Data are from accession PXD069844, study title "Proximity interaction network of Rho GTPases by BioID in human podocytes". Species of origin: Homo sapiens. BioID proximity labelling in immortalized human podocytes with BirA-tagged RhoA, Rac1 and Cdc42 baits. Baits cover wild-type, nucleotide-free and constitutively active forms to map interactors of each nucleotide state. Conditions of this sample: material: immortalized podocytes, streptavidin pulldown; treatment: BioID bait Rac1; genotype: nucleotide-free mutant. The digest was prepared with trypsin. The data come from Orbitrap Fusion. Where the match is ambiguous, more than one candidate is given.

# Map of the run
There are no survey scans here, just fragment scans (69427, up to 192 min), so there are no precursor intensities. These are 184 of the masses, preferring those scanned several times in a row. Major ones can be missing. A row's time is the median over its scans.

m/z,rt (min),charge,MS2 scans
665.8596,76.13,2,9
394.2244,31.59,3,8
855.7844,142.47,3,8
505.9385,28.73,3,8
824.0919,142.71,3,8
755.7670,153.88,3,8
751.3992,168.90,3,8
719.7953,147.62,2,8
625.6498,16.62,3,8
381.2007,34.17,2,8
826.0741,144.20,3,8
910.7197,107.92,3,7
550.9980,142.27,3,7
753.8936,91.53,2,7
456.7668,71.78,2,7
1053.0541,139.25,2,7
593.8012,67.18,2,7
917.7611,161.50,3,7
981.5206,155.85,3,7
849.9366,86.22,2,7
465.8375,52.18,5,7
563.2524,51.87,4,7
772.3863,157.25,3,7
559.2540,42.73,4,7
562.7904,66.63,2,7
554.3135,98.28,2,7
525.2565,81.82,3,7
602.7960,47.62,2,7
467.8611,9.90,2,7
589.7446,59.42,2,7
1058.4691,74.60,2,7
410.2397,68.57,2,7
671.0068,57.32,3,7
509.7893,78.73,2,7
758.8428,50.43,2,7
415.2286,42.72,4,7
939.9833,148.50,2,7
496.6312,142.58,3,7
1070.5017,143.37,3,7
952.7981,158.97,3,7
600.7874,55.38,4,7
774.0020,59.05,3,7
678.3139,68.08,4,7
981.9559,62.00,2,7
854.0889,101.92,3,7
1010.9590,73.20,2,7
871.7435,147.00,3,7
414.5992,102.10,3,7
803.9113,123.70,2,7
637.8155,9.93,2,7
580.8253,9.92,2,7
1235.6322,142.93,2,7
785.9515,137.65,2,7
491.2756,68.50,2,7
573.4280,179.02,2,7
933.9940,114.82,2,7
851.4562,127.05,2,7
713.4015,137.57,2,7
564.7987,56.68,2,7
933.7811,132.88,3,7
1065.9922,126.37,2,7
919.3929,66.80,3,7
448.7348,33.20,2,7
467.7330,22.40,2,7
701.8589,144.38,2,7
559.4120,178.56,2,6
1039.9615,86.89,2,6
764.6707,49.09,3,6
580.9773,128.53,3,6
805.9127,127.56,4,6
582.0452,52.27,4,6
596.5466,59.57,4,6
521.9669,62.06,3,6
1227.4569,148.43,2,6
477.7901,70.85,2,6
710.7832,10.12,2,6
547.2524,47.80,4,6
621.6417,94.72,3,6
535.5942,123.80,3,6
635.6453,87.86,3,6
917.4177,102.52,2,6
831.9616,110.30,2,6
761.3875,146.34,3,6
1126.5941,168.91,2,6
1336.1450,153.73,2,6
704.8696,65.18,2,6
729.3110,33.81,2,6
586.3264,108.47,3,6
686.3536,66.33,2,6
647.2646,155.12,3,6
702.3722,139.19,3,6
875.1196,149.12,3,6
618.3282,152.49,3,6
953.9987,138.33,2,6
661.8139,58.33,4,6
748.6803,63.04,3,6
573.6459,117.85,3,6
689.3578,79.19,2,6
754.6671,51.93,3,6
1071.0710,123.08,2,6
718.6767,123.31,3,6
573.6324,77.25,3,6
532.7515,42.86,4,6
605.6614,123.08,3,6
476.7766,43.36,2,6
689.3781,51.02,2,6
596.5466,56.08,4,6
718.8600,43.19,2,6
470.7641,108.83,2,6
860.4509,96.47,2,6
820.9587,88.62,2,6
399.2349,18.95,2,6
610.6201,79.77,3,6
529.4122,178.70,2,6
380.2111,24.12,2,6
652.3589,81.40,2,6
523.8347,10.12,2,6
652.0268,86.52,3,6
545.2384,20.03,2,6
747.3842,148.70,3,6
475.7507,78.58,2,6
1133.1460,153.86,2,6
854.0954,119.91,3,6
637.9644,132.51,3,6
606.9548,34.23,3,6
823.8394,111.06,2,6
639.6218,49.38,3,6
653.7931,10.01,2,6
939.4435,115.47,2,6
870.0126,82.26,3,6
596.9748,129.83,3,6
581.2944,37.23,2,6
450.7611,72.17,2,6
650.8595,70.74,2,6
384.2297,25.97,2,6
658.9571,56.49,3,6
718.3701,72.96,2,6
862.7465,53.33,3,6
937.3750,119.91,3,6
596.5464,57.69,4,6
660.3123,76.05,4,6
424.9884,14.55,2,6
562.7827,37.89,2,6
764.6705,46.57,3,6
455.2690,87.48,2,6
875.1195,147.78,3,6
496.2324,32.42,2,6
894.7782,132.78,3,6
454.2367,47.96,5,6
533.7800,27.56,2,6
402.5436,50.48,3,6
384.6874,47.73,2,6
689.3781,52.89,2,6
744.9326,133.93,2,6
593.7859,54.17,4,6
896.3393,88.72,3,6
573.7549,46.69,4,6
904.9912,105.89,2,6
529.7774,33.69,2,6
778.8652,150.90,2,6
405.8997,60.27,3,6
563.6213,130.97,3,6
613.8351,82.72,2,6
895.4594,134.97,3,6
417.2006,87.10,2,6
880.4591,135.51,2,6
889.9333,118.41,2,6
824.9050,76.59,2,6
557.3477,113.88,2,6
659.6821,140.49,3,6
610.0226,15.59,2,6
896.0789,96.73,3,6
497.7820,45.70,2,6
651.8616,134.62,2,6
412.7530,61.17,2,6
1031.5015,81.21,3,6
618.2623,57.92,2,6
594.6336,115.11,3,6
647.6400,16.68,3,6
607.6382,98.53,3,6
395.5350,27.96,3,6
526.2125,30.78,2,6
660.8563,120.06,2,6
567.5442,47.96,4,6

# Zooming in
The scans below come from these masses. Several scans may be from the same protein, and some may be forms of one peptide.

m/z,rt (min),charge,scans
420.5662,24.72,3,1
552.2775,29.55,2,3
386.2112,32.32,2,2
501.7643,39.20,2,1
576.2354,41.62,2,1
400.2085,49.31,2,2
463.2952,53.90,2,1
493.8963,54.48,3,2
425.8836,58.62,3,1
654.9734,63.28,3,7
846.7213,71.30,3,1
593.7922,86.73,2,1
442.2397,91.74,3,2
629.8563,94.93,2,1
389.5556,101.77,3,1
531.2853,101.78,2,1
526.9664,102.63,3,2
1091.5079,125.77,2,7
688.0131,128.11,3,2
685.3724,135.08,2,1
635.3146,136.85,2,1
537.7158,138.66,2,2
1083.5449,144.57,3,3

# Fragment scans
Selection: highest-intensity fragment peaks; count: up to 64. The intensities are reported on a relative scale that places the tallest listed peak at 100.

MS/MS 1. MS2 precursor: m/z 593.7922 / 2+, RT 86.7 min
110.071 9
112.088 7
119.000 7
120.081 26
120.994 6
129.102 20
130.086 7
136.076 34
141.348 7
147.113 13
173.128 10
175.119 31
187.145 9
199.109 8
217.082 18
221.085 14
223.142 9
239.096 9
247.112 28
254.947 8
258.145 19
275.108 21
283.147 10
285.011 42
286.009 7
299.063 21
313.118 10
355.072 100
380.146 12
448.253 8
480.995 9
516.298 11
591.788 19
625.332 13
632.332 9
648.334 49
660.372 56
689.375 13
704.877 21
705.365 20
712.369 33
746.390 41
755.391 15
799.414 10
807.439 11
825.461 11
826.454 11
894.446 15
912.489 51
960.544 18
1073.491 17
Proposed peptide: LC[Carboxymethyl]SLSSSLYR [99%]
Marked peaks:
110.071 9 n/a
112.088 7 imm R-17
119.000 7 n/a
120.081 26 n/a
120.994 6 n/a
129.102 20 n/a
130.086 7 n/a
136.076 34 imm Y
141.348 7 n/a
147.113 13 n/a
173.128 10 n/a
175.119 31 y1
187.145 9 n/a
199.109 8 n/a
217.082 18 n/a
221.085 14 n/a
223.142 9 n/a
239.096 9 n/a
247.112 28 a2
254.947 8 n/a
258.145 19 n/a
275.108 21 b2
283.147 10 n/a
285.011 42 n/a
286.009 7 n/a
299.063 21 n/a
313.118 10 n/a
355.072 100 n/a
380.146 12 n/a
448.253 8 n/a
480.995 9 n/a
516.298 11 n/a
591.788 19 n/a
625.332 13 y5
632.332 9 n/a
648.334 49 n/a
660.372 56 n/a
689.375 13 n/a
704.877 21 n/a
705.365 20 n/a
712.369 33 y6
746.390 41 n/a
755.391 15 n/a
799.414 10 n/a
807.439 11 y7-18
825.461 11 y7
826.454 11 n/a
894.446 15 n/a
912.489 51 y8
960.544 18 n/a
1073.491 17 y9

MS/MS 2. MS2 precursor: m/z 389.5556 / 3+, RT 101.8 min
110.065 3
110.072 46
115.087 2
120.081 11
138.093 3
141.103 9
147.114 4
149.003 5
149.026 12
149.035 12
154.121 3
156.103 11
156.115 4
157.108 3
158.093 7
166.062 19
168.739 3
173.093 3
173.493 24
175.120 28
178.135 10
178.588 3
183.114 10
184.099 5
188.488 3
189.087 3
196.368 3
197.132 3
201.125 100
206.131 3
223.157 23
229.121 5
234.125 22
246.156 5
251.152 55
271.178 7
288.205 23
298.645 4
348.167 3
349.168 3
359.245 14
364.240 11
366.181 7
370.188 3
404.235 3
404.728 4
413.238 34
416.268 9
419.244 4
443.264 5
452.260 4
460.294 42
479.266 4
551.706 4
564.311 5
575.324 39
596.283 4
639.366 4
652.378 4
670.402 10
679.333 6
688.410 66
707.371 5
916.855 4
Proposed peptide: DLLHLDTALR [99%]
Marked peaks:
110.065 3 n/a
110.072 46 imm H
115.087 2 n/a
120.081 11 n/a
138.093 3 n/a
141.103 9 n/a
147.114 4 n/a
149.003 5 n/a
149.026 12 n/a
149.035 12 n/a
154.121 3 n/a
156.103 11 n/a
156.115 4 n/a
157.108 3 n/a
158.093 7 y1-17
166.062 19 n/a
168.739 3 n/a
173.093 3 internal-TA
173.493 24 n/a
175.120 28 y1
178.135 10 n/a
178.588 3 n/a
183.114 10 n/a
184.099 5 n/a
188.488 3 n/a
189.087 3 n/a
196.368 3 n/a
197.132 3 n/a
201.125 100 a2
206.131 3 n/a
223.157 23 internal-LH-28
229.121 5 b2
234.125 22 n/a
246.156 5 n/a
251.152 55 internal-LH
271.178 7 y2-17
288.205 23 y2
298.645 4 n/a
348.167 3 n/a
349.168 3 n/a
359.245 14 y3
364.240 11 internal-LLH
366.181 7 internal-HLD
370.188 3 n/a
404.235 3 y7-18(2+)
404.728 4 y7-17(2+)
413.238 34 y7(2+)
416.268 9 n/a
419.244 4 n/a
443.264 5 y4-17
452.260 4 n/a
460.294 42 y4
479.266 4 b4
551.706 4 n/a
564.311 5 n/a
575.324 39 y5
596.283 4 n/a
639.366 4 n/a
652.378 4 n/a
670.402 10 y6-18
679.333 6 n/a
688.410 66 y6
707.371 5 b6
916.855 4 n/a

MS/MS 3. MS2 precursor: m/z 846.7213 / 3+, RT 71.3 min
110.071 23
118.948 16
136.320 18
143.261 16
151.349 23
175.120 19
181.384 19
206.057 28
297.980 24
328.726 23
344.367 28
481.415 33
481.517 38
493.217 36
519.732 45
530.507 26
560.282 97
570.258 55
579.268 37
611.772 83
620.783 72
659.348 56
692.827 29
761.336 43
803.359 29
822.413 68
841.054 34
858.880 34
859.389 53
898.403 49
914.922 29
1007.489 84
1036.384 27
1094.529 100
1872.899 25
Proposed peptide: [Formyl]-NNYRNAHSATTWSGQYVGGAEAR [35%]
Marked peaks:
110.071 23 imm H
118.948 16 n/a
136.320 18 n/a
143.261 16 n/a
151.349 23 n/a
175.120 19 y1
181.384 19 n/a
206.057 28 n/a
297.980 24 n/a
328.726 23 n/a
344.367 28 n/a
481.415 33 n/a
481.517 38 n/a
493.217 36 b8(2+)
519.732 45 b9-18(2+)
530.507 26 n/a
560.282 97 y6
570.258 55 b10-18(2+)
579.268 37 b10(2+)
611.772 83 n/a
620.783 72 b11-18(2+)
659.348 56 y7
692.827 29 n/a
761.336 43 b6
803.359 29 n/a
822.413 68 y8
841.054 34 prec-17(3+)
858.880 34 b15(2+)
859.389 53 b15(2+) iso1
898.403 49 b7
914.922 29 n/a
1007.489 84 y10
1036.384 27 n/a
1094.529 100 y11
1872.899 25 n/a

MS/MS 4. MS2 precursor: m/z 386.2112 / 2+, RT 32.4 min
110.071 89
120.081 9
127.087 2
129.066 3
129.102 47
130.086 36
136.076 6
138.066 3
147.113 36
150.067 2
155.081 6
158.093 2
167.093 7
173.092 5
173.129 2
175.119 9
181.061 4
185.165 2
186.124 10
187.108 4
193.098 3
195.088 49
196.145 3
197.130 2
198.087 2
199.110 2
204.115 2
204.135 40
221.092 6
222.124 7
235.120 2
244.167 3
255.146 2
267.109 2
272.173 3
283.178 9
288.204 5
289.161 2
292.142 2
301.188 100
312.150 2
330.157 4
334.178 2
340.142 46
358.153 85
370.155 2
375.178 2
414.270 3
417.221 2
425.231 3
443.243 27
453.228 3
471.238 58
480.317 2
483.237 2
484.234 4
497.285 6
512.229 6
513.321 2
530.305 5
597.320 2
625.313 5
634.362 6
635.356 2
Proposed peptide: HGYIPGK [99%]
Marked peaks:
110.071 89 imm H
120.081 9 n/a
127.087 2 internal-PG-28
129.066 3 n/a
129.102 47 y1-18
130.086 36 y1-17
136.076 6 imm Y
138.066 3 n/a
147.113 36 y1
150.067 2 n/a
155.081 6 internal-PG
158.093 2 n/a
167.093 7 a2
173.092 5 n/a
173.129 2 n/a
175.119 9 n/a
181.061 4 n/a
185.165 2 n/a
186.124 10 y2-18
187.108 4 y2-17
193.098 3 internal-GY-28
195.088 49 b2
196.145 3 n/a
197.130 2 n/a
198.087 2 n/a
199.110 2 n/a
204.115 2 n/a
204.135 40 y2
221.092 6 internal-GY
222.124 7 n/a
235.120 2 n/a
244.167 3 n/a
255.146 2 n/a
267.109 2 n/a
272.173 3 n/a
283.178 9 y3-18
288.204 5 n/a
289.161 2 n/a
292.142 2 n/a
301.188 100 y3
312.150 2 n/a
330.157 4 a3
334.178 2 internal-GYI
340.142 46 b3-18
358.153 85 b3
370.155 2 n/a
375.178 2 n/a
414.270 3 y4
417.221 2 n/a
425.231 3 n/a
443.243 27 a4
453.228 3 b4-18
471.238 58 b4
480.317 2 n/a
483.237 2 n/a
484.234 4 n/a
497.285 6 n/a
512.229 6 n/a
513.321 2 n/a
530.305 5 n/a
597.320 2 a6
625.313 5 b6
634.362 6 y6
635.356 2 n/a

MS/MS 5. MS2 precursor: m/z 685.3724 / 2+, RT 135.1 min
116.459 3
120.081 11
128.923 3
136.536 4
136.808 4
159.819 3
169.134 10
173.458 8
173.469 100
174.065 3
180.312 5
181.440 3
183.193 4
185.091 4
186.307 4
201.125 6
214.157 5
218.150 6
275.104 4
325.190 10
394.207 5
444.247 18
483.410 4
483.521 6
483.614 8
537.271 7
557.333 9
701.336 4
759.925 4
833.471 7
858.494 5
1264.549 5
Proposed peptide: [Gln->pyro-Glu]-QTPVQYLLPEAK [90%]
Marked peaks:
116.459 3 n/a
120.081 11 n/a
128.923 3 n/a
136.536 4 n/a
136.808 4 n/a
159.819 3 n/a
169.134 10 n/a
173.458 8 n/a
173.469 100 n/a
174.065 3 n/a
180.312 5 n/a
181.440 3 n/a
183.193 4 n/a
185.091 4 a2
186.307 4 n/a
201.125 6 y2-17
214.157 5 n/a
218.150 6 y2
275.104 4 n/a
325.190 10 internal-PVQ
394.207 5 n/a
444.247 18 y4
483.410 4 n/a
483.521 6 n/a
483.614 8 n/a
537.271 7 b5
557.333 9 y5
701.336 4 n/a
759.925 4 n/a
833.471 7 y7
858.494 5 n/a
1264.549 5 n/a

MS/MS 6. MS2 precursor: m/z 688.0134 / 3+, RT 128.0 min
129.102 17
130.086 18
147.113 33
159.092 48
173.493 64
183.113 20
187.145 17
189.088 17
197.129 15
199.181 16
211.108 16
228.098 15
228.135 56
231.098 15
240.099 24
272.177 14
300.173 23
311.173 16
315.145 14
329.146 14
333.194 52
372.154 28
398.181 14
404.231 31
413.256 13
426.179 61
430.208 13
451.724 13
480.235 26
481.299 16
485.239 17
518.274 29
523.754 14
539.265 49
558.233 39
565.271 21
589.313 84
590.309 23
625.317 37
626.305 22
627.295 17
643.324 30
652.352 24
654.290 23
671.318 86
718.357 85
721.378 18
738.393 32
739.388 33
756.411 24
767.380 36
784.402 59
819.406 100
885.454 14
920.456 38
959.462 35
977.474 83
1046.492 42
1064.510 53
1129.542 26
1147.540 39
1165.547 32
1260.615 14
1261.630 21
Proposed peptide: not identified

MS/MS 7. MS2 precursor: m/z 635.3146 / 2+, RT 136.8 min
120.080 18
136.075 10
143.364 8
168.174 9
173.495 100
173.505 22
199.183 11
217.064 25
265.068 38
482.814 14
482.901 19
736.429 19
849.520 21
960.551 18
Proposed peptide: C[Carboxymethyl]MQLTDFILK [60%]
Marked peaks:
120.080 18 imm F
136.075 10 n/a
143.364 8 n/a
168.174 9 n/a
173.495 100 n/a
173.505 22 n/a
199.183 11 n/a
217.064 25 n/a
265.068 38 a2
482.814 14 n/a
482.901 19 n/a
736.429 19 y6
849.520 21 y7
960.551 18 y8-17

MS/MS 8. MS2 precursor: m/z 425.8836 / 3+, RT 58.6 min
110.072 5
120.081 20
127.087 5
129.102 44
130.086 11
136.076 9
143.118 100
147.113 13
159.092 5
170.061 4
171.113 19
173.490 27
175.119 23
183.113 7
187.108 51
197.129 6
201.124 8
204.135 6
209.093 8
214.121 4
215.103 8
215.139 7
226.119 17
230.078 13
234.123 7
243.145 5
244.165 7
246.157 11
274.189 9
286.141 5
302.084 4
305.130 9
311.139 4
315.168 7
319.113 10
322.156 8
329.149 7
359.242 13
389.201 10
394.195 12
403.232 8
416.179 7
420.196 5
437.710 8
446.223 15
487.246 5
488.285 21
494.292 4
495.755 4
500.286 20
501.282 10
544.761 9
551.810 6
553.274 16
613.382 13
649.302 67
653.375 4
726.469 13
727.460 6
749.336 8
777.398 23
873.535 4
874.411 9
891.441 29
Proposed peptide: GLDVNKC[Carboxymethyl]EIAR [99%]
Marked peaks:
110.072 5 n/a
120.081 20 n/a
127.087 5 n/a
129.102 44 n/a
130.086 11 n/a
136.076 9 n/a
143.118 100 a2
147.113 13 n/a
159.092 5 n/a
170.061 4 n/a
171.113 19 b2
173.490 27 n/a
175.119 23 y1
183.113 7 n/a
187.108 51 internal-DV-28
197.129 6 n/a
201.124 8 n/a
204.135 6 n/a
209.093 8 n/a
214.121 4 internal-VN
215.103 8 internal-DV
215.139 7 n/a
226.119 17 n/a
230.078 13 n/a
234.123 7 n/a
243.145 5 internal-NK
244.165 7 n/a
246.157 11 y2
274.189 9 n/a
286.141 5 b3
302.084 4 n/a
305.130 9 n/a
311.139 4 n/a
315.168 7 n/a
319.113 10 n/a
322.156 8 n/a
329.149 7 internal-DVN
359.242 13 y3
389.201 10 y6(2+)
394.195 12 n/a
403.232 8 n/a
416.179 7 n/a
420.196 5 n/a
437.710 8 y7-17(2+)
446.223 15 y7(2+)
487.246 5 y8-17(2+)
488.285 21 y4
494.292 4 n/a
495.755 4 y8(2+)
500.286 20 n/a
501.282 10 n/a
544.761 9 y9-17(2+)
551.810 6 n/a
553.274 16 y9(2+)
613.382 13 n/a
649.302 67 y5
653.375 4 n/a
726.469 13 n/a
727.460 6 n/a
749.336 8 n/a
777.398 23 y6
873.535 4 n/a
874.411 9 y7-17
891.441 29 y7

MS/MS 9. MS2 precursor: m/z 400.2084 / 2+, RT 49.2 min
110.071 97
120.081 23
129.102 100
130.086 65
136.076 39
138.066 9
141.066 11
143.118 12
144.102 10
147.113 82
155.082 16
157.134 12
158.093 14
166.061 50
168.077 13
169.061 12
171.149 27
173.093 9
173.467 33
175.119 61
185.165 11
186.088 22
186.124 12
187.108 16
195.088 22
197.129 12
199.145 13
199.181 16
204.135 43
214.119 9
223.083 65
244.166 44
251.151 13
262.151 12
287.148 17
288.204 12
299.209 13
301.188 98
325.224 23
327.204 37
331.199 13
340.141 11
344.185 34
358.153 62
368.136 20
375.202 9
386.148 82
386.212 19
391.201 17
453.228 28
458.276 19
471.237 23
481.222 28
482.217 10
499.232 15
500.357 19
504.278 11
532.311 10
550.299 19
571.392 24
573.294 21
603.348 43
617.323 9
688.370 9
Against scan 4, the neutral mass is about 27.99 Da heavier. Shared peaks include that scan's y1, y2 and y3. Shifted by that mass: scan 4's b2 to 223.083, b3 to 386.148, b4 to 499.232.
Proposed peptide: [Formyl]-HGYIPGK [85%]
Marked peaks:
110.071 97 imm H
120.081 23 n/a
129.102 100 y1-18
130.086 65 y1-17
136.076 39 imm Y
138.066 9 a1
141.066 11 n/a
143.118 12 n/a
144.102 10 n/a
147.113 82 y1
155.082 16 internal-PG
157.134 12 n/a
158.093 14 n/a
166.061 50 b1
168.077 13 n/a
169.061 12 n/a
171.149 27 n/a
173.093 9 n/a
173.467 33 n/a
175.119 61 n/a
185.165 11 n/a
186.088 22 n/a
186.124 12 y2-18
187.108 16 y2-17
195.088 22 a2
197.129 12 n/a
199.145 13 n/a
199.181 16 n/a
204.135 43 y2
214.119 9 n/a
223.083 65 b2
244.166 44 n/a
251.151 13 n/a
262.151 12 n/a
287.148 17 n/a
288.204 12 n/a
299.209 13 n/a
301.188 98 y3
325.224 23 n/a
327.204 37 n/a
331.199 13 n/a
340.141 11 n/a
344.185 34 n/a
358.153 62 a3
368.136 20 b3-18
375.202 9 n/a
386.148 82 b3
386.212 19 n/a
391.201 17 prec-18(2+)
453.228 28 n/a
458.276 19 n/a
471.237 23 a4
481.222 28 b4-18
482.217 10 n/a
499.232 15 b4
500.357 19 n/a
504.278 11 n/a
532.311 10 n/a
550.299 19 n/a
571.392 24 n/a
573.294 21 n/a
603.348 43 n/a
617.323 9 y6-17
688.370 9 n/a

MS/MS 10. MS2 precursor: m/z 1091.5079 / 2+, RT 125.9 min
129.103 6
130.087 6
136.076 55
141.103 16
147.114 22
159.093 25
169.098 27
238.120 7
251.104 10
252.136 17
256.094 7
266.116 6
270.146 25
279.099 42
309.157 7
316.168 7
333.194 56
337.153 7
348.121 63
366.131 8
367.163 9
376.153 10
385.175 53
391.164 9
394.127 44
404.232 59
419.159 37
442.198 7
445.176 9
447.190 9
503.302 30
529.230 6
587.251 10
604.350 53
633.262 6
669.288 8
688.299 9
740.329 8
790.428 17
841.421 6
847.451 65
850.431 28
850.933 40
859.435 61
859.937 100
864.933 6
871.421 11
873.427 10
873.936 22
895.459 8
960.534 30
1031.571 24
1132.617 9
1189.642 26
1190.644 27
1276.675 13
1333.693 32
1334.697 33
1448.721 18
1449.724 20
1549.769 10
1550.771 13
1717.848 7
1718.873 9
Proposed peptide: YDS[Formyl]APATDGSGTALGWTVAWK [25%]; YDSAPAT[Formyl]DGSGTALGWTVAWK [25%]
Marked peaks (first sequence):
129.103 6 y1-18
130.087 6 y1-17
136.076 55 imm Y
141.103 16 internal-AP-28
147.114 22 y1
159.093 25 imm W
169.098 27 internal-AP
238.120 7 n/a
251.104 10 a2
252.136 17 internal-PAT-18
256.094 7 n/a
266.116 6 n/a
270.146 25 internal-PAT
279.099 42 b2
309.157 7 n/a
316.168 7 y2-17
333.194 56 y2
337.153 7 n/a
348.121 63 n/a
366.131 8 a3
367.163 9 n/a
376.153 10 n/a
385.175 53 internal-PATD
391.164 9 n/a
394.127 44 b3
404.232 59 y3
419.159 37 n/a
442.198 7 internal-PATDG
445.176 9 n/a
447.190 9 n/a
503.302 30 y4
529.230 6 internal-PATDGS
587.251 10 n/a
604.350 53 y5
633.262 6 b6
669.288 8 n/a
688.299 9 n/a
740.329 8 n/a
790.428 17 y6
841.421 6 n/a
847.451 65 y7
850.431 28 y17-18(2+)
850.933 40 y17-17(2+)
859.435 61 y17(2+)
859.937 100 y17(2+) iso1
864.933 6 n/a
871.421 11 n/a
873.427 10 n/a
873.936 22 n/a
895.459 8 n/a
960.534 30 y8
1031.571 24 y9
1132.617 9 y10
1189.642 26 y11
1190.644 27 y11 iso1
1276.675 13 y12
1333.693 32 y13
1334.697 33 y13 iso1
1448.721 18 y14
1449.724 20 y14 iso1
1549.769 10 y15
1550.771 13 y15 iso1
1717.848 7 y17
1718.873 9 n/a

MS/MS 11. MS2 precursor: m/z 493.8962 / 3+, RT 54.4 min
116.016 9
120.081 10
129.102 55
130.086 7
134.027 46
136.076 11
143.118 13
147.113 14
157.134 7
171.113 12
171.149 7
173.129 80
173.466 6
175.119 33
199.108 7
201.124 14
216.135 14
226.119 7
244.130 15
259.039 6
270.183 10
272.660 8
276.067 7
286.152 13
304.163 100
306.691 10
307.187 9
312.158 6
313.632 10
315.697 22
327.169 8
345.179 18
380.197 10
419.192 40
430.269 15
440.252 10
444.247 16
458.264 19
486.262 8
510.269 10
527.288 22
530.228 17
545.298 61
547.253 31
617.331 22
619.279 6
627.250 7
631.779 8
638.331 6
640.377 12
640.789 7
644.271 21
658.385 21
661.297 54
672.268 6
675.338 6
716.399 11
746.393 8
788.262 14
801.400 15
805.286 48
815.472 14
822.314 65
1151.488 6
Proposed peptide: SIKDTIC[Carboxymethyl]NQDER [99%]
Marked peaks:
116.016 9 n/a
120.081 10 n/a
129.102 55 n/a
130.086 7 n/a
134.027 46 n/a
136.076 11 n/a
143.118 13 n/a
147.113 14 n/a
157.134 7 n/a
171.113 12 n/a
171.149 7 n/a
173.129 80 a2
173.466 6 n/a
175.119 33 y1
199.108 7 n/a
201.124 14 b2
216.135 14 internal-KD-28
226.119 7 n/a
244.130 15 internal-KD
259.039 6 n/a
270.183 10 n/a
272.660 8 n/a
276.067 7 internal-C[Carboxymethyl]N
286.152 13 y2-18
304.163 100 y2
306.691 10 n/a
307.187 9 n/a
312.158 6 n/a
313.632 10 n/a
315.697 22 n/a
327.169 8 internal-KDT-18
345.179 18 internal-KDT
380.197 10 n/a
419.192 40 y3
430.269 15 n/a
440.252 10 n/a
444.247 16 b4
458.264 19 internal-IKDT
486.262 8 n/a
510.269 10 n/a
527.288 22 b5-18
530.228 17 y4-17
545.298 61 b5
547.253 31 y4
617.331 22 n/a
619.279 6 n/a
627.250 7 n/a
631.779 8 y10-17(2+)
638.331 6 n/a
640.377 12 b6-18
640.789 7 n/a
644.271 21 y5-17
658.385 21 b6
661.297 54 y5
672.268 6 n/a
675.338 6 n/a
716.399 11 n/a
746.393 8 n/a
788.262 14 n/a
801.400 15 b7-18
805.286 48 y6-17
815.472 14 n/a
822.314 65 y6
1151.488 6 y9

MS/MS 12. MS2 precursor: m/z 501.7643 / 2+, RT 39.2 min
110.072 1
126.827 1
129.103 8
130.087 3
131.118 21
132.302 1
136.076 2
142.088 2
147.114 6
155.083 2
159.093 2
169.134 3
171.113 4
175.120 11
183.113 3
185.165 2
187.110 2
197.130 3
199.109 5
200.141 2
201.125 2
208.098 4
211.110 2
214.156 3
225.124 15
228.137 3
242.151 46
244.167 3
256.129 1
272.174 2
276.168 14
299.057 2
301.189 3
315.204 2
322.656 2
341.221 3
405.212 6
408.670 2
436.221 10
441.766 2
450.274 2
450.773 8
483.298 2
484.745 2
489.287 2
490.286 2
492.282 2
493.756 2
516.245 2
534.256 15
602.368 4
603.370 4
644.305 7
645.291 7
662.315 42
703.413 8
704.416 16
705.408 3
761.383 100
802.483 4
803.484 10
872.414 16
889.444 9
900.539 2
Proposed peptide: LQVQEETR [99%]
Marked peaks:
110.072 1 n/a
126.827 1 n/a
129.103 8 n/a
130.087 3 n/a
131.118 21 n/a
132.302 1 n/a
136.076 2 n/a
142.088 2 n/a
147.114 6 n/a
155.083 2 n/a
159.093 2 n/a
169.134 3 n/a
171.113 4 n/a
175.120 11 y1
183.113 3 n/a
185.165 2 n/a
187.110 2 n/a
197.130 3 n/a
199.109 5 n/a
200.141 2 internal-QV-28
201.125 2 n/a
208.098 4 n/a
211.110 2 n/a
214.156 3 a2
225.124 15 b2-17
228.137 3 internal-QV
242.151 46 b2
244.167 3 n/a
256.129 1 n/a
272.174 2 n/a
276.168 14 y2
299.057 2 n/a
301.189 3 n/a
315.204 2 n/a
322.656 2 y5-18(2+)
341.221 3 b3
405.212 6 y3
408.670 2 n/a
436.221 10 y7-18(2+)
441.766 2 n/a
450.274 2 n/a
450.773 8 n/a
483.298 2 n/a
484.745 2 n/a
489.287 2 n/a
490.286 2 n/a
492.282 2 n/a
493.756 2 n/a
516.245 2 y4-18
534.256 15 y4
602.368 4 n/a
603.370 4 n/a
644.305 7 y5-18
645.291 7 y5-17
662.315 42 y5
703.413 8 n/a
704.416 16 n/a
705.408 3 n/a
761.383 100 y6
802.483 4 n/a
803.484 10 n/a
872.414 16 y7-17
889.444 9 y7
900.539 2 n/a

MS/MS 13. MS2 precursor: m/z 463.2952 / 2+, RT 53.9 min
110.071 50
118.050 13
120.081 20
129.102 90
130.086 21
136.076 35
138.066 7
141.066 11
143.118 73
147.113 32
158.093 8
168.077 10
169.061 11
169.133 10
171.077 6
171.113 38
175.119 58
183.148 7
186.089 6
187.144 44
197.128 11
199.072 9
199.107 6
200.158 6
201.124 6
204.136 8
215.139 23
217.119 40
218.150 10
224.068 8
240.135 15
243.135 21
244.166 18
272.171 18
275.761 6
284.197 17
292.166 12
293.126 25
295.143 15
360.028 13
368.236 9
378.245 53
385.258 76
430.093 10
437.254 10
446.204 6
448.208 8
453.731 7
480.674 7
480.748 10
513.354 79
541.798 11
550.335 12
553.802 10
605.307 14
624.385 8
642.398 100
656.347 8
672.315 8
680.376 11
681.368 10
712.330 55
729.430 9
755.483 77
Proposed peptide: GLLEKPLR [99%]
Marked peaks:
110.071 50 n/a
118.050 13 n/a
120.081 20 n/a
129.102 90 n/a
130.086 21 n/a
136.076 35 n/a
138.066 7 n/a
141.066 11 n/a
143.118 73 a2
147.113 32 n/a
158.093 8 y1-17
168.077 10 n/a
169.061 11 n/a
169.133 10 n/a
171.077 6 n/a
171.113 38 b2
175.119 58 y1
183.148 7 n/a
186.089 6 n/a
187.144 44 n/a
197.128 11 n/a
199.072 9 n/a
199.107 6 n/a
200.158 6 n/a
201.124 6 n/a
204.136 8 n/a
215.139 23 internal-LE-28
217.119 40 n/a
218.150 10 n/a
224.068 8 n/a
240.135 15 n/a
243.135 21 internal-LE
244.166 18 n/a
272.171 18 n/a
275.761 6 n/a
284.197 17 b3
292.166 12 n/a
293.126 25 n/a
295.143 15 n/a
360.028 13 n/a
368.236 9 y3-17
378.245 53 y6(2+)
385.258 76 y3
430.093 10 n/a
437.254 10 n/a
446.204 6 n/a
448.208 8 n/a
453.731 7 n/a
480.674 7 n/a
480.748 10 n/a
513.354 79 y4
541.798 11 n/a
550.335 12 n/a
553.802 10 n/a
605.307 14 n/a
624.385 8 y5-18
642.398 100 y5
656.347 8 n/a
672.315 8 n/a
680.376 11 n/a
681.368 10 n/a
712.330 55 n/a
729.430 9 n/a
755.483 77 y6

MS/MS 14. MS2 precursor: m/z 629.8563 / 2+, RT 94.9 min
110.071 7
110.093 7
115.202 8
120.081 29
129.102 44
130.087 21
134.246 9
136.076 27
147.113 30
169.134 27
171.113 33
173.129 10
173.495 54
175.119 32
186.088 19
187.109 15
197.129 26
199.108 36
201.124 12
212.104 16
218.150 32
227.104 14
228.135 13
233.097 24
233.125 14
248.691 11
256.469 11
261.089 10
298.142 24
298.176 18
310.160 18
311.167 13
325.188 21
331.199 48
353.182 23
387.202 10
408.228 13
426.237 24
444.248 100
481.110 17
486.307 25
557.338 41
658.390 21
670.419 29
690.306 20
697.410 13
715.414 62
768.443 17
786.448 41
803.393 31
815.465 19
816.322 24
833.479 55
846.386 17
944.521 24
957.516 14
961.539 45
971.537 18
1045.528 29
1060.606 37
Compared with scan 5, this peptide measures about 111.03 Da lighter. Recurring here: scan 5's y2, y4, y5 and y7. Shifted by that mass: that scan's b5 to 426.237 (b4 here).
Proposed peptide: TPVQYLLPEAK [99%]
Marked peaks:
110.071 7 n/a
110.093 7 n/a
115.202 8 n/a
120.081 29 n/a
129.102 44 y1-18
130.087 21 y1-17
134.246 9 n/a
136.076 27 imm Y
147.113 30 y1
169.134 27 n/a
171.113 33 a2
173.129 10 n/a
173.495 54 n/a
175.119 32 n/a
186.088 19 n/a
187.109 15 n/a
197.129 26 n/a
199.108 36 b2
201.124 12 y2-17
212.104 16 n/a
218.150 32 y2
227.104 14 n/a
228.135 13 n/a
233.097 24 n/a
233.125 14 n/a
248.691 11 n/a
256.469 11 n/a
261.089 10 n/a
298.142 24 internal-PEA
298.176 18 b3
310.160 18 n/a
311.167 13 n/a
325.188 21 internal-PVQ
331.199 48 n/a
353.182 23 n/a
387.202 10 n/a
408.228 13 b4-18
426.237 24 b4
444.248 100 y4
481.110 17 n/a
486.307 25 n/a
557.338 41 y5
658.390 21 n/a
670.419 29 y6
690.306 20 n/a
697.410 13 n/a
715.414 62 n/a
768.443 17 n/a
786.448 41 n/a
803.393 31 n/a
815.465 19 b7
816.322 24 n/a
833.479 55 y7
846.386 17 n/a
944.521 24 y8-17
957.516 14 n/a
961.539 45 y8
971.537 18 n/a
1045.528 29 n/a
1060.606 37 y9

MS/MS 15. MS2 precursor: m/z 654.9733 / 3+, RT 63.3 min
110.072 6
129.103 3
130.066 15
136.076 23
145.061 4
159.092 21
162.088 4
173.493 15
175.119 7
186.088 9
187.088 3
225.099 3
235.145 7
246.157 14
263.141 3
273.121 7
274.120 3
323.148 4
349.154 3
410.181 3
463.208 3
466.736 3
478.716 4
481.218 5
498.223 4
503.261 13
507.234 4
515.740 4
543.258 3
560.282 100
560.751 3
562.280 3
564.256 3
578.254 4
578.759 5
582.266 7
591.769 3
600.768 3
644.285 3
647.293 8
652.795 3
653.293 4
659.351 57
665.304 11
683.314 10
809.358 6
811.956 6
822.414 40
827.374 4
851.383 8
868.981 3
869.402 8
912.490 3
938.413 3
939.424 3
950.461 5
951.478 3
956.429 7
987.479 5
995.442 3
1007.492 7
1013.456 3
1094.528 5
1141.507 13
Proposed peptide: NAHSATTWSGQYVGGAEAR [99%]
Marked peaks:
110.072 6 imm H
129.103 3 n/a
130.066 15 n/a
136.076 23 imm Y
145.061 4 internal-SG
159.092 21 imm W
162.088 4 n/a
173.493 15 n/a
175.119 7 y1
186.088 9 b2
187.088 3 n/a
225.099 3 internal-HS
235.145 7 internal-YV-28
246.157 14 y2
263.141 3 internal-YV
273.121 7 internal-SGQ
274.120 3 internal-WS
323.148 4 b3
349.154 3 internal-GQY
410.181 3 b4
463.208 3 b5-18
466.736 3 y9-18(2+)
478.716 4 b9(2+)
481.218 5 b5
498.223 4 b10-18(2+)
503.261 13 y5
507.234 4 n/a
515.740 4 n/a
543.258 3 y6-17
560.282 100 y6
560.751 3 n/a
562.280 3 n/a
564.256 3 b6-18
578.254 4 n/a
578.759 5 n/a
582.266 7 b6
591.769 3 n/a
600.768 3 n/a
644.285 3 n/a
647.293 8 n/a
652.795 3 b12(2+)
653.293 4 b12(2+) iso1
659.351 57 y7
665.304 11 b7-18
683.314 10 b7
809.358 6 n/a
811.956 6 n/a
822.414 40 y8
827.374 4 n/a
851.383 8 b8-18
868.981 3 n/a
869.402 8 b8
912.490 3 n/a
938.413 3 b9-18
939.424 3 b9-18 iso1
950.461 5 n/a
951.478 3 n/a
956.429 7 b9
987.479 5 n/a
995.442 3 b10-18
1007.492 7 y10
1013.456 3 b10
1094.528 5 y11
1141.507 13 b11

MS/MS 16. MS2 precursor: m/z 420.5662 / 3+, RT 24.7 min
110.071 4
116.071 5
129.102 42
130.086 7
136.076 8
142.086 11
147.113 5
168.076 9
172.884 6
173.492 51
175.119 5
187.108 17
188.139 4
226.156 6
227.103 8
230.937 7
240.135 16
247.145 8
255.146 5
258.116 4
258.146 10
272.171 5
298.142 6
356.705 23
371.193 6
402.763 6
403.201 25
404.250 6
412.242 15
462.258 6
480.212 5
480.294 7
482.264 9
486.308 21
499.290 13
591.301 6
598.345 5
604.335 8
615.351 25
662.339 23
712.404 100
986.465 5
Proposed peptide: KQEIVAEK[Carboxymethyl]EK [75%]
Marked peaks:
110.071 4 n/a
116.071 5 n/a
129.102 42 y1-18
130.086 7 y1-17
136.076 8 n/a
142.086 11 n/a
147.113 5 y1
168.076 9 n/a
172.884 6 n/a
173.492 51 n/a
175.119 5 n/a
187.108 17 n/a
188.139 4 n/a
226.156 6 n/a
227.103 8 n/a
230.937 7 n/a
240.135 16 b2-17
247.145 8 n/a
255.146 5 n/a
258.116 4 n/a
258.146 10 y2-18
272.171 5 n/a
298.142 6 n/a
356.705 23 n/a
371.193 6 n/a
402.763 6 n/a
403.201 25 n/a
404.250 6 n/a
412.242 15 n/a
462.258 6 y3
480.212 5 n/a
480.294 7 n/a
482.264 9 b4-17
486.308 21 n/a
499.290 13 b4
591.301 6 y4
598.345 5 n/a
604.335 8 n/a
615.351 25 n/a
662.339 23 y5
712.404 100 n/a
986.465 5 n/a

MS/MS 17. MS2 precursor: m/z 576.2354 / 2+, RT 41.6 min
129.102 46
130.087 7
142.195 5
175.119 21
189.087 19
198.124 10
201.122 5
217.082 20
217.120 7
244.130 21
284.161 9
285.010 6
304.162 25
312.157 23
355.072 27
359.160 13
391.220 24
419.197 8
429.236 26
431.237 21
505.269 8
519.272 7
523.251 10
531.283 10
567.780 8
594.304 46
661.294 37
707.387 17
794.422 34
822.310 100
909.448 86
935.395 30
Compared with scan 11, the neutral mass is about 328.21 Da lighter. Shared peaks include that scan's y1, y2, y5 and y6. Shifted by that mass: scan 11's b5 to 217.082 (b2 here).
Proposed peptide: DTIC[Carboxymethyl]NQDER [99%]
Marked peaks:
129.102 46 n/a
130.087 7 n/a
142.195 5 n/a
175.119 21 y1
189.087 19 a2
198.124 10 n/a
201.122 5 n/a
217.082 20 b2
217.120 7 n/a
244.130 21 n/a
284.161 9 n/a
285.010 6 n/a
304.162 25 y2
312.157 23 b3-18
355.072 27 n/a
359.160 13 n/a
391.220 24 n/a
419.197 8 n/a
429.236 26 n/a
431.237 21 n/a
505.269 8 n/a
519.272 7 n/a
523.251 10 n/a
531.283 10 n/a
567.780 8 n/a
594.304 46 n/a
661.294 37 y5
707.387 17 n/a
794.422 34 n/a
822.310 100 y6
909.448 86 n/a
935.395 30 y7

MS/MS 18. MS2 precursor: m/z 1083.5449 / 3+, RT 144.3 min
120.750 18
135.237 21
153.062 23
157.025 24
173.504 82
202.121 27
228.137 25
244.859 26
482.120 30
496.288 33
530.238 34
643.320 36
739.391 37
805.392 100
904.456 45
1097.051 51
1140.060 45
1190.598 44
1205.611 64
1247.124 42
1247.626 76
Proposed peptide: INTQWLLTS[Formyl]GTTEANAWKSTLVGHDTFTK [15%]; INTQWLLTSGT[Formyl]TEANAWKSTLVGHDTFTK [5%]; INTQWLLTSGTT[Formyl]EANAWKSTLVGHDTFTK [5%]; INTQWLLTSGTTEANAWK[Formyl]STLVGHDTFTK [5%]
Marked peaks (first sequence):
120.750 18 n/a
135.237 21 n/a
153.062 23 n/a
157.025 24 n/a
173.504 82 n/a
202.121 27 n/a
228.137 25 b2
244.859 26 n/a
482.120 30 n/a
496.288 33 y4
530.238 34 internal-NTQW
643.320 36 b5
739.391 37 b6-17
805.392 100 y7
904.456 45 y8
1097.051 51 n/a
1140.060 45 y21(2+)
1190.598 44 y22(2+)
1205.611 64 y11
1247.124 42 y23(2+)
1247.626 76 y23(2+) iso1

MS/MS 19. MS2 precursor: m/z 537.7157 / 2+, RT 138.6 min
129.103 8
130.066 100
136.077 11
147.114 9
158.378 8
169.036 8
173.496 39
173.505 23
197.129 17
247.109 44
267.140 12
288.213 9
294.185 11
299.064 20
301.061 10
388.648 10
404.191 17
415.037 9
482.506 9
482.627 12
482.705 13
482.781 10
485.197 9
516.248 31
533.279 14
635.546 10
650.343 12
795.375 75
Proposed peptide: unidentified

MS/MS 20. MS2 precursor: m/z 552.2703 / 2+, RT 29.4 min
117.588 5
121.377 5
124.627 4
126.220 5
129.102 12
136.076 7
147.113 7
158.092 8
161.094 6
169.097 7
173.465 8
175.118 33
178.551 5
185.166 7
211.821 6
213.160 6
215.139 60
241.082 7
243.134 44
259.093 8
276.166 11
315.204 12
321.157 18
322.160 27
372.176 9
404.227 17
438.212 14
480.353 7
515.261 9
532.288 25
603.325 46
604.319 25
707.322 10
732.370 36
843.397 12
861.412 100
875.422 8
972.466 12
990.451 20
Proposed peptide: LEEEAQQTR [99%]
Marked peaks:
117.588 5 n/a
121.377 5 n/a
124.627 4 n/a
126.220 5 n/a
129.102 12 n/a
136.076 7 n/a
147.113 7 n/a
158.092 8 y1-17
161.094 6 n/a
169.097 7 n/a
173.465 8 n/a
175.118 33 y1
178.551 5 n/a
185.166 7 n/a
211.821 6 n/a
213.160 6 n/a
215.139 60 a2
241.082 7 internal-EE-18
243.134 44 b2
259.093 8 internal-EE
276.166 11 y2
315.204 12 n/a
321.157 18 n/a
322.160 27 n/a
372.176 9 b3
404.227 17 y3
438.212 14 n/a
480.353 7 n/a
515.261 9 y4-17
532.288 25 y4
603.325 46 y5
604.319 25 n/a
707.322 10 n/a
732.370 36 y6
843.397 12 y7-18
861.412 100 y7
875.422 8 n/a
972.466 12 n/a
990.451 20 y8

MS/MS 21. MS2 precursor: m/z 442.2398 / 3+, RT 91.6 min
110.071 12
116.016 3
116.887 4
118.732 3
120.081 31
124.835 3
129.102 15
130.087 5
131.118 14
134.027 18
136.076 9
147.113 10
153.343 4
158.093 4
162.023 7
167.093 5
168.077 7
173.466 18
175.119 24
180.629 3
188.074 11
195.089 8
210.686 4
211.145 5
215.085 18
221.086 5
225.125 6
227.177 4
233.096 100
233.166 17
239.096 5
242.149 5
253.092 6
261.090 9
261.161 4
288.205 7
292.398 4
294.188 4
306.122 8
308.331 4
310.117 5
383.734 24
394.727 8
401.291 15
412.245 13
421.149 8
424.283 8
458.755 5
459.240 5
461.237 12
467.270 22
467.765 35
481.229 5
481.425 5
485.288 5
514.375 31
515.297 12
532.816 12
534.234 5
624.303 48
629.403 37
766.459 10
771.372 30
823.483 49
Proposed peptide: C[Carboxymethyl]VLQGHDLLLR [99%]
Marked peaks:
110.071 12 imm H
116.016 3 n/a
116.887 4 n/a
118.732 3 n/a
120.081 31 n/a
124.835 3 n/a
129.102 15 n/a
130.087 5 n/a
131.118 14 n/a
134.027 18 a1
136.076 9 n/a
147.113 10 n/a
153.343 4 n/a
158.093 4 y1-17
162.023 7 n/a
167.093 5 internal-GH-28
168.077 7 n/a
173.466 18 n/a
175.119 24 y1
180.629 3 n/a
188.074 11 n/a
195.089 8 internal-GH
210.686 4 n/a
211.145 5 n/a
215.085 18 n/a
221.086 5 n/a
225.125 6 n/a
227.177 4 internal-LL
233.096 100 a2
233.166 17 n/a
239.096 5 n/a
242.149 5 internal-LQ
253.092 6 internal-HD
261.090 9 b2
261.161 4 n/a
288.205 7 y2
292.398 4 n/a
294.188 4 n/a
306.122 8 n/a
308.331 4 n/a
310.117 5 internal-GHD
383.734 24 y6(2+)
394.727 8 n/a
401.291 15 y3
412.245 13 y7(2+)
421.149 8 n/a
424.283 8 n/a
458.755 5 n/a
459.240 5 n/a
461.237 12 n/a
467.270 22 y8-18(2+)
467.765 35 y8-17(2+)
481.229 5 n/a
481.425 5 n/a
485.288 5 n/a
514.375 31 y4
515.297 12 n/a
532.816 12 y9(2+)
534.234 5 n/a
624.303 48 n/a
629.403 37 y5
766.459 10 y6
771.372 30 n/a
823.483 49 y7

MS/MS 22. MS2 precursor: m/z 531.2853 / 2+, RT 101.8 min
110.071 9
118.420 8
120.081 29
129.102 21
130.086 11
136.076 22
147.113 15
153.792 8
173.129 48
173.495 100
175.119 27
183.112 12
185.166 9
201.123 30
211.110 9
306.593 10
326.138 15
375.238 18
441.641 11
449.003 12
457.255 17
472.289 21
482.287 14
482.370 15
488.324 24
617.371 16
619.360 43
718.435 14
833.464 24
Proposed peptide: EVDVFSPLR [95%]
Marked peaks:
110.071 9 n/a
118.420 8 n/a
120.081 29 imm F
129.102 21 n/a
130.086 11 n/a
136.076 22 n/a
147.113 15 n/a
153.792 8 n/a
173.129 48 n/a
173.495 100 n/a
175.119 27 y1
183.112 12 n/a
185.166 9 n/a
201.123 30 a2
211.110 9 b2-18
306.593 10 n/a
326.138 15 b3-18
375.238 18 n/a
441.641 11 n/a
449.003 12 n/a
457.255 17 n/a
472.289 21 y4
482.287 14 n/a
482.370 15 n/a
488.324 24 n/a
617.371 16 n/a
619.360 43 y5
718.435 14 y6
833.464 24 y7

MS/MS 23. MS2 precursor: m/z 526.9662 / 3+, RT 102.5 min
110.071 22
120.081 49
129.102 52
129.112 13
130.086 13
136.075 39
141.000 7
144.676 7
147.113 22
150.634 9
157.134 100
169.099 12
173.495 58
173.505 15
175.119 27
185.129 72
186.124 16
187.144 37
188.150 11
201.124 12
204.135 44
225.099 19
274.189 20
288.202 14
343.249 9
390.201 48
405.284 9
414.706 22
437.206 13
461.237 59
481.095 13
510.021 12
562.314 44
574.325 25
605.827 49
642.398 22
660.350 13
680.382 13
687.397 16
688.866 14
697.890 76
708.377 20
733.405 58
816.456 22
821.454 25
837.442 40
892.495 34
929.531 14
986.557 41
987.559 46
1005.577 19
Proposed peptide: LAAISHGLELLAGEGK [99%]
Marked peaks:
110.071 22 imm H
120.081 49 n/a
129.102 52 y1-18
129.112 13 n/a
130.086 13 y1-17
136.075 39 n/a
141.000 7 n/a
144.676 7 n/a
147.113 22 y1
150.634 9 n/a
157.134 100 a2
169.099 12 n/a
173.495 58 n/a
173.505 15 n/a
175.119 27 n/a
185.129 72 b2
186.124 16 y2-18
187.144 37 n/a
188.150 11 n/a
201.124 12 internal-IS
204.135 44 y2
225.099 19 internal-SH
274.189 20 n/a
288.202 14 n/a
343.249 9 n/a
390.201 48 y4
405.284 9 n/a
414.706 22 n/a
437.206 13 n/a
461.237 59 y5
481.095 13 n/a
510.021 12 n/a
562.314 44 y11(2+)
574.325 25 y6
605.827 49 y12(2+)
642.398 22 n/a
660.350 13 n/a
680.382 13 n/a
687.397 16 y7
688.866 14 n/a
697.890 76 y14(2+)
708.377 20 n/a
733.405 58 y15(2+)
816.456 22 y8
821.454 25 n/a
837.442 40 n/a
892.495 34 b9
929.531 14 y9
986.557 41 y10
987.559 46 b10-18
1005.577 19 b10

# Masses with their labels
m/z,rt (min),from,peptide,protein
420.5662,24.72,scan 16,KQEIVAEK[Carboxymethyl]EK (uncertain),"CORO1C, if the peptide is right"
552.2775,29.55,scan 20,LEEEAQQTR,EVC
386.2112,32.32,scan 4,HGYIPGK,CORO1C
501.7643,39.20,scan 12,LQVQEETR,EVC
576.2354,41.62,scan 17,DTIC[Carboxymethyl]NQDER,CORO1C
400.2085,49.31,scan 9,[Formyl]-HGYIPGK,CORO1C
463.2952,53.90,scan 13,GLLEKPLR,EVC
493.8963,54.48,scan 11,SIKDTIC[Carboxymethyl]NQDER,CORO1C
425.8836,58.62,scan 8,GLDVNKC[Carboxymethyl]EIAR,CORO1C
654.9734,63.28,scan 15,NAHSATTWSGQYVGGAEAR,"Streptavidin (P22629) of Streptomyces avidinii, a contaminant"
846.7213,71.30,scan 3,[Formyl]-NNYRNAHSATTWSGQYVGGAEAR (only a guess),"Streptavidin (P22629) of Streptomyces avidinii, a contaminant, if the peptide is right"
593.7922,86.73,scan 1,LC[Carboxymethyl]SLSSSLYR,SLFN11
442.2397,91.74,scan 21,C[Carboxymethyl]VLQGHDLLLR,EVC
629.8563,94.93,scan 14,TPVQYLLPEAK,CTDSP1
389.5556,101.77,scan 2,DLLHLDTALR,EVC
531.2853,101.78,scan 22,EVDVFSPLR,CNNM3
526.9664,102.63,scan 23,LAAISHGLELLAGEGK,EVC
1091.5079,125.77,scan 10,YDS[Formyl]APATDGSGTALGWTVAWK (only a guess),"Streptavidin (P22629) of Streptomyces avidinii, a contaminant, if the peptide is right"
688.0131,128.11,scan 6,unknown,-
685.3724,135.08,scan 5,[Gln->pyro-Glu]-QTPVQYLLPEAK,CTDSP1
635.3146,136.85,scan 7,C[Carboxymethyl]MQLTDFILK (uncertain),"RPL14, if the peptide is right"
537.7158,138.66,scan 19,unknown,-
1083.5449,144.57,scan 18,INTQWLLTS[Formyl]GTTEANAWKSTLVGHDTFTK (only a guess),"Streptavidin (P22629) of Streptomyces avidinii, a contaminant, if the peptide is right"

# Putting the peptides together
- Scans 2, 12, 13, 20, 21 and 23: 6 peptides of EvC complex member EVC (EVC, P57679). These scans cover residues 220-229, 387-394, 397-412, 633-643, 710-718 and 925-932 of its 992 residues.
- Scans 4, 8, 9, 11 and 17: 4 peptides of Coronin-1C (CORO1C, Q9ULV4). These scans cover residues 324-334, 392-398 and 450-461 of its 474 residues. Scan 16 may belong here too.
- Scans 5 and 14: 2 peptides of Carboxy-terminal domain RNA polymerase II polypeptide A small phosphatase 1 (CTDSP1, Q9GZU7). These scans cover residues 73-84 of its 261 residues.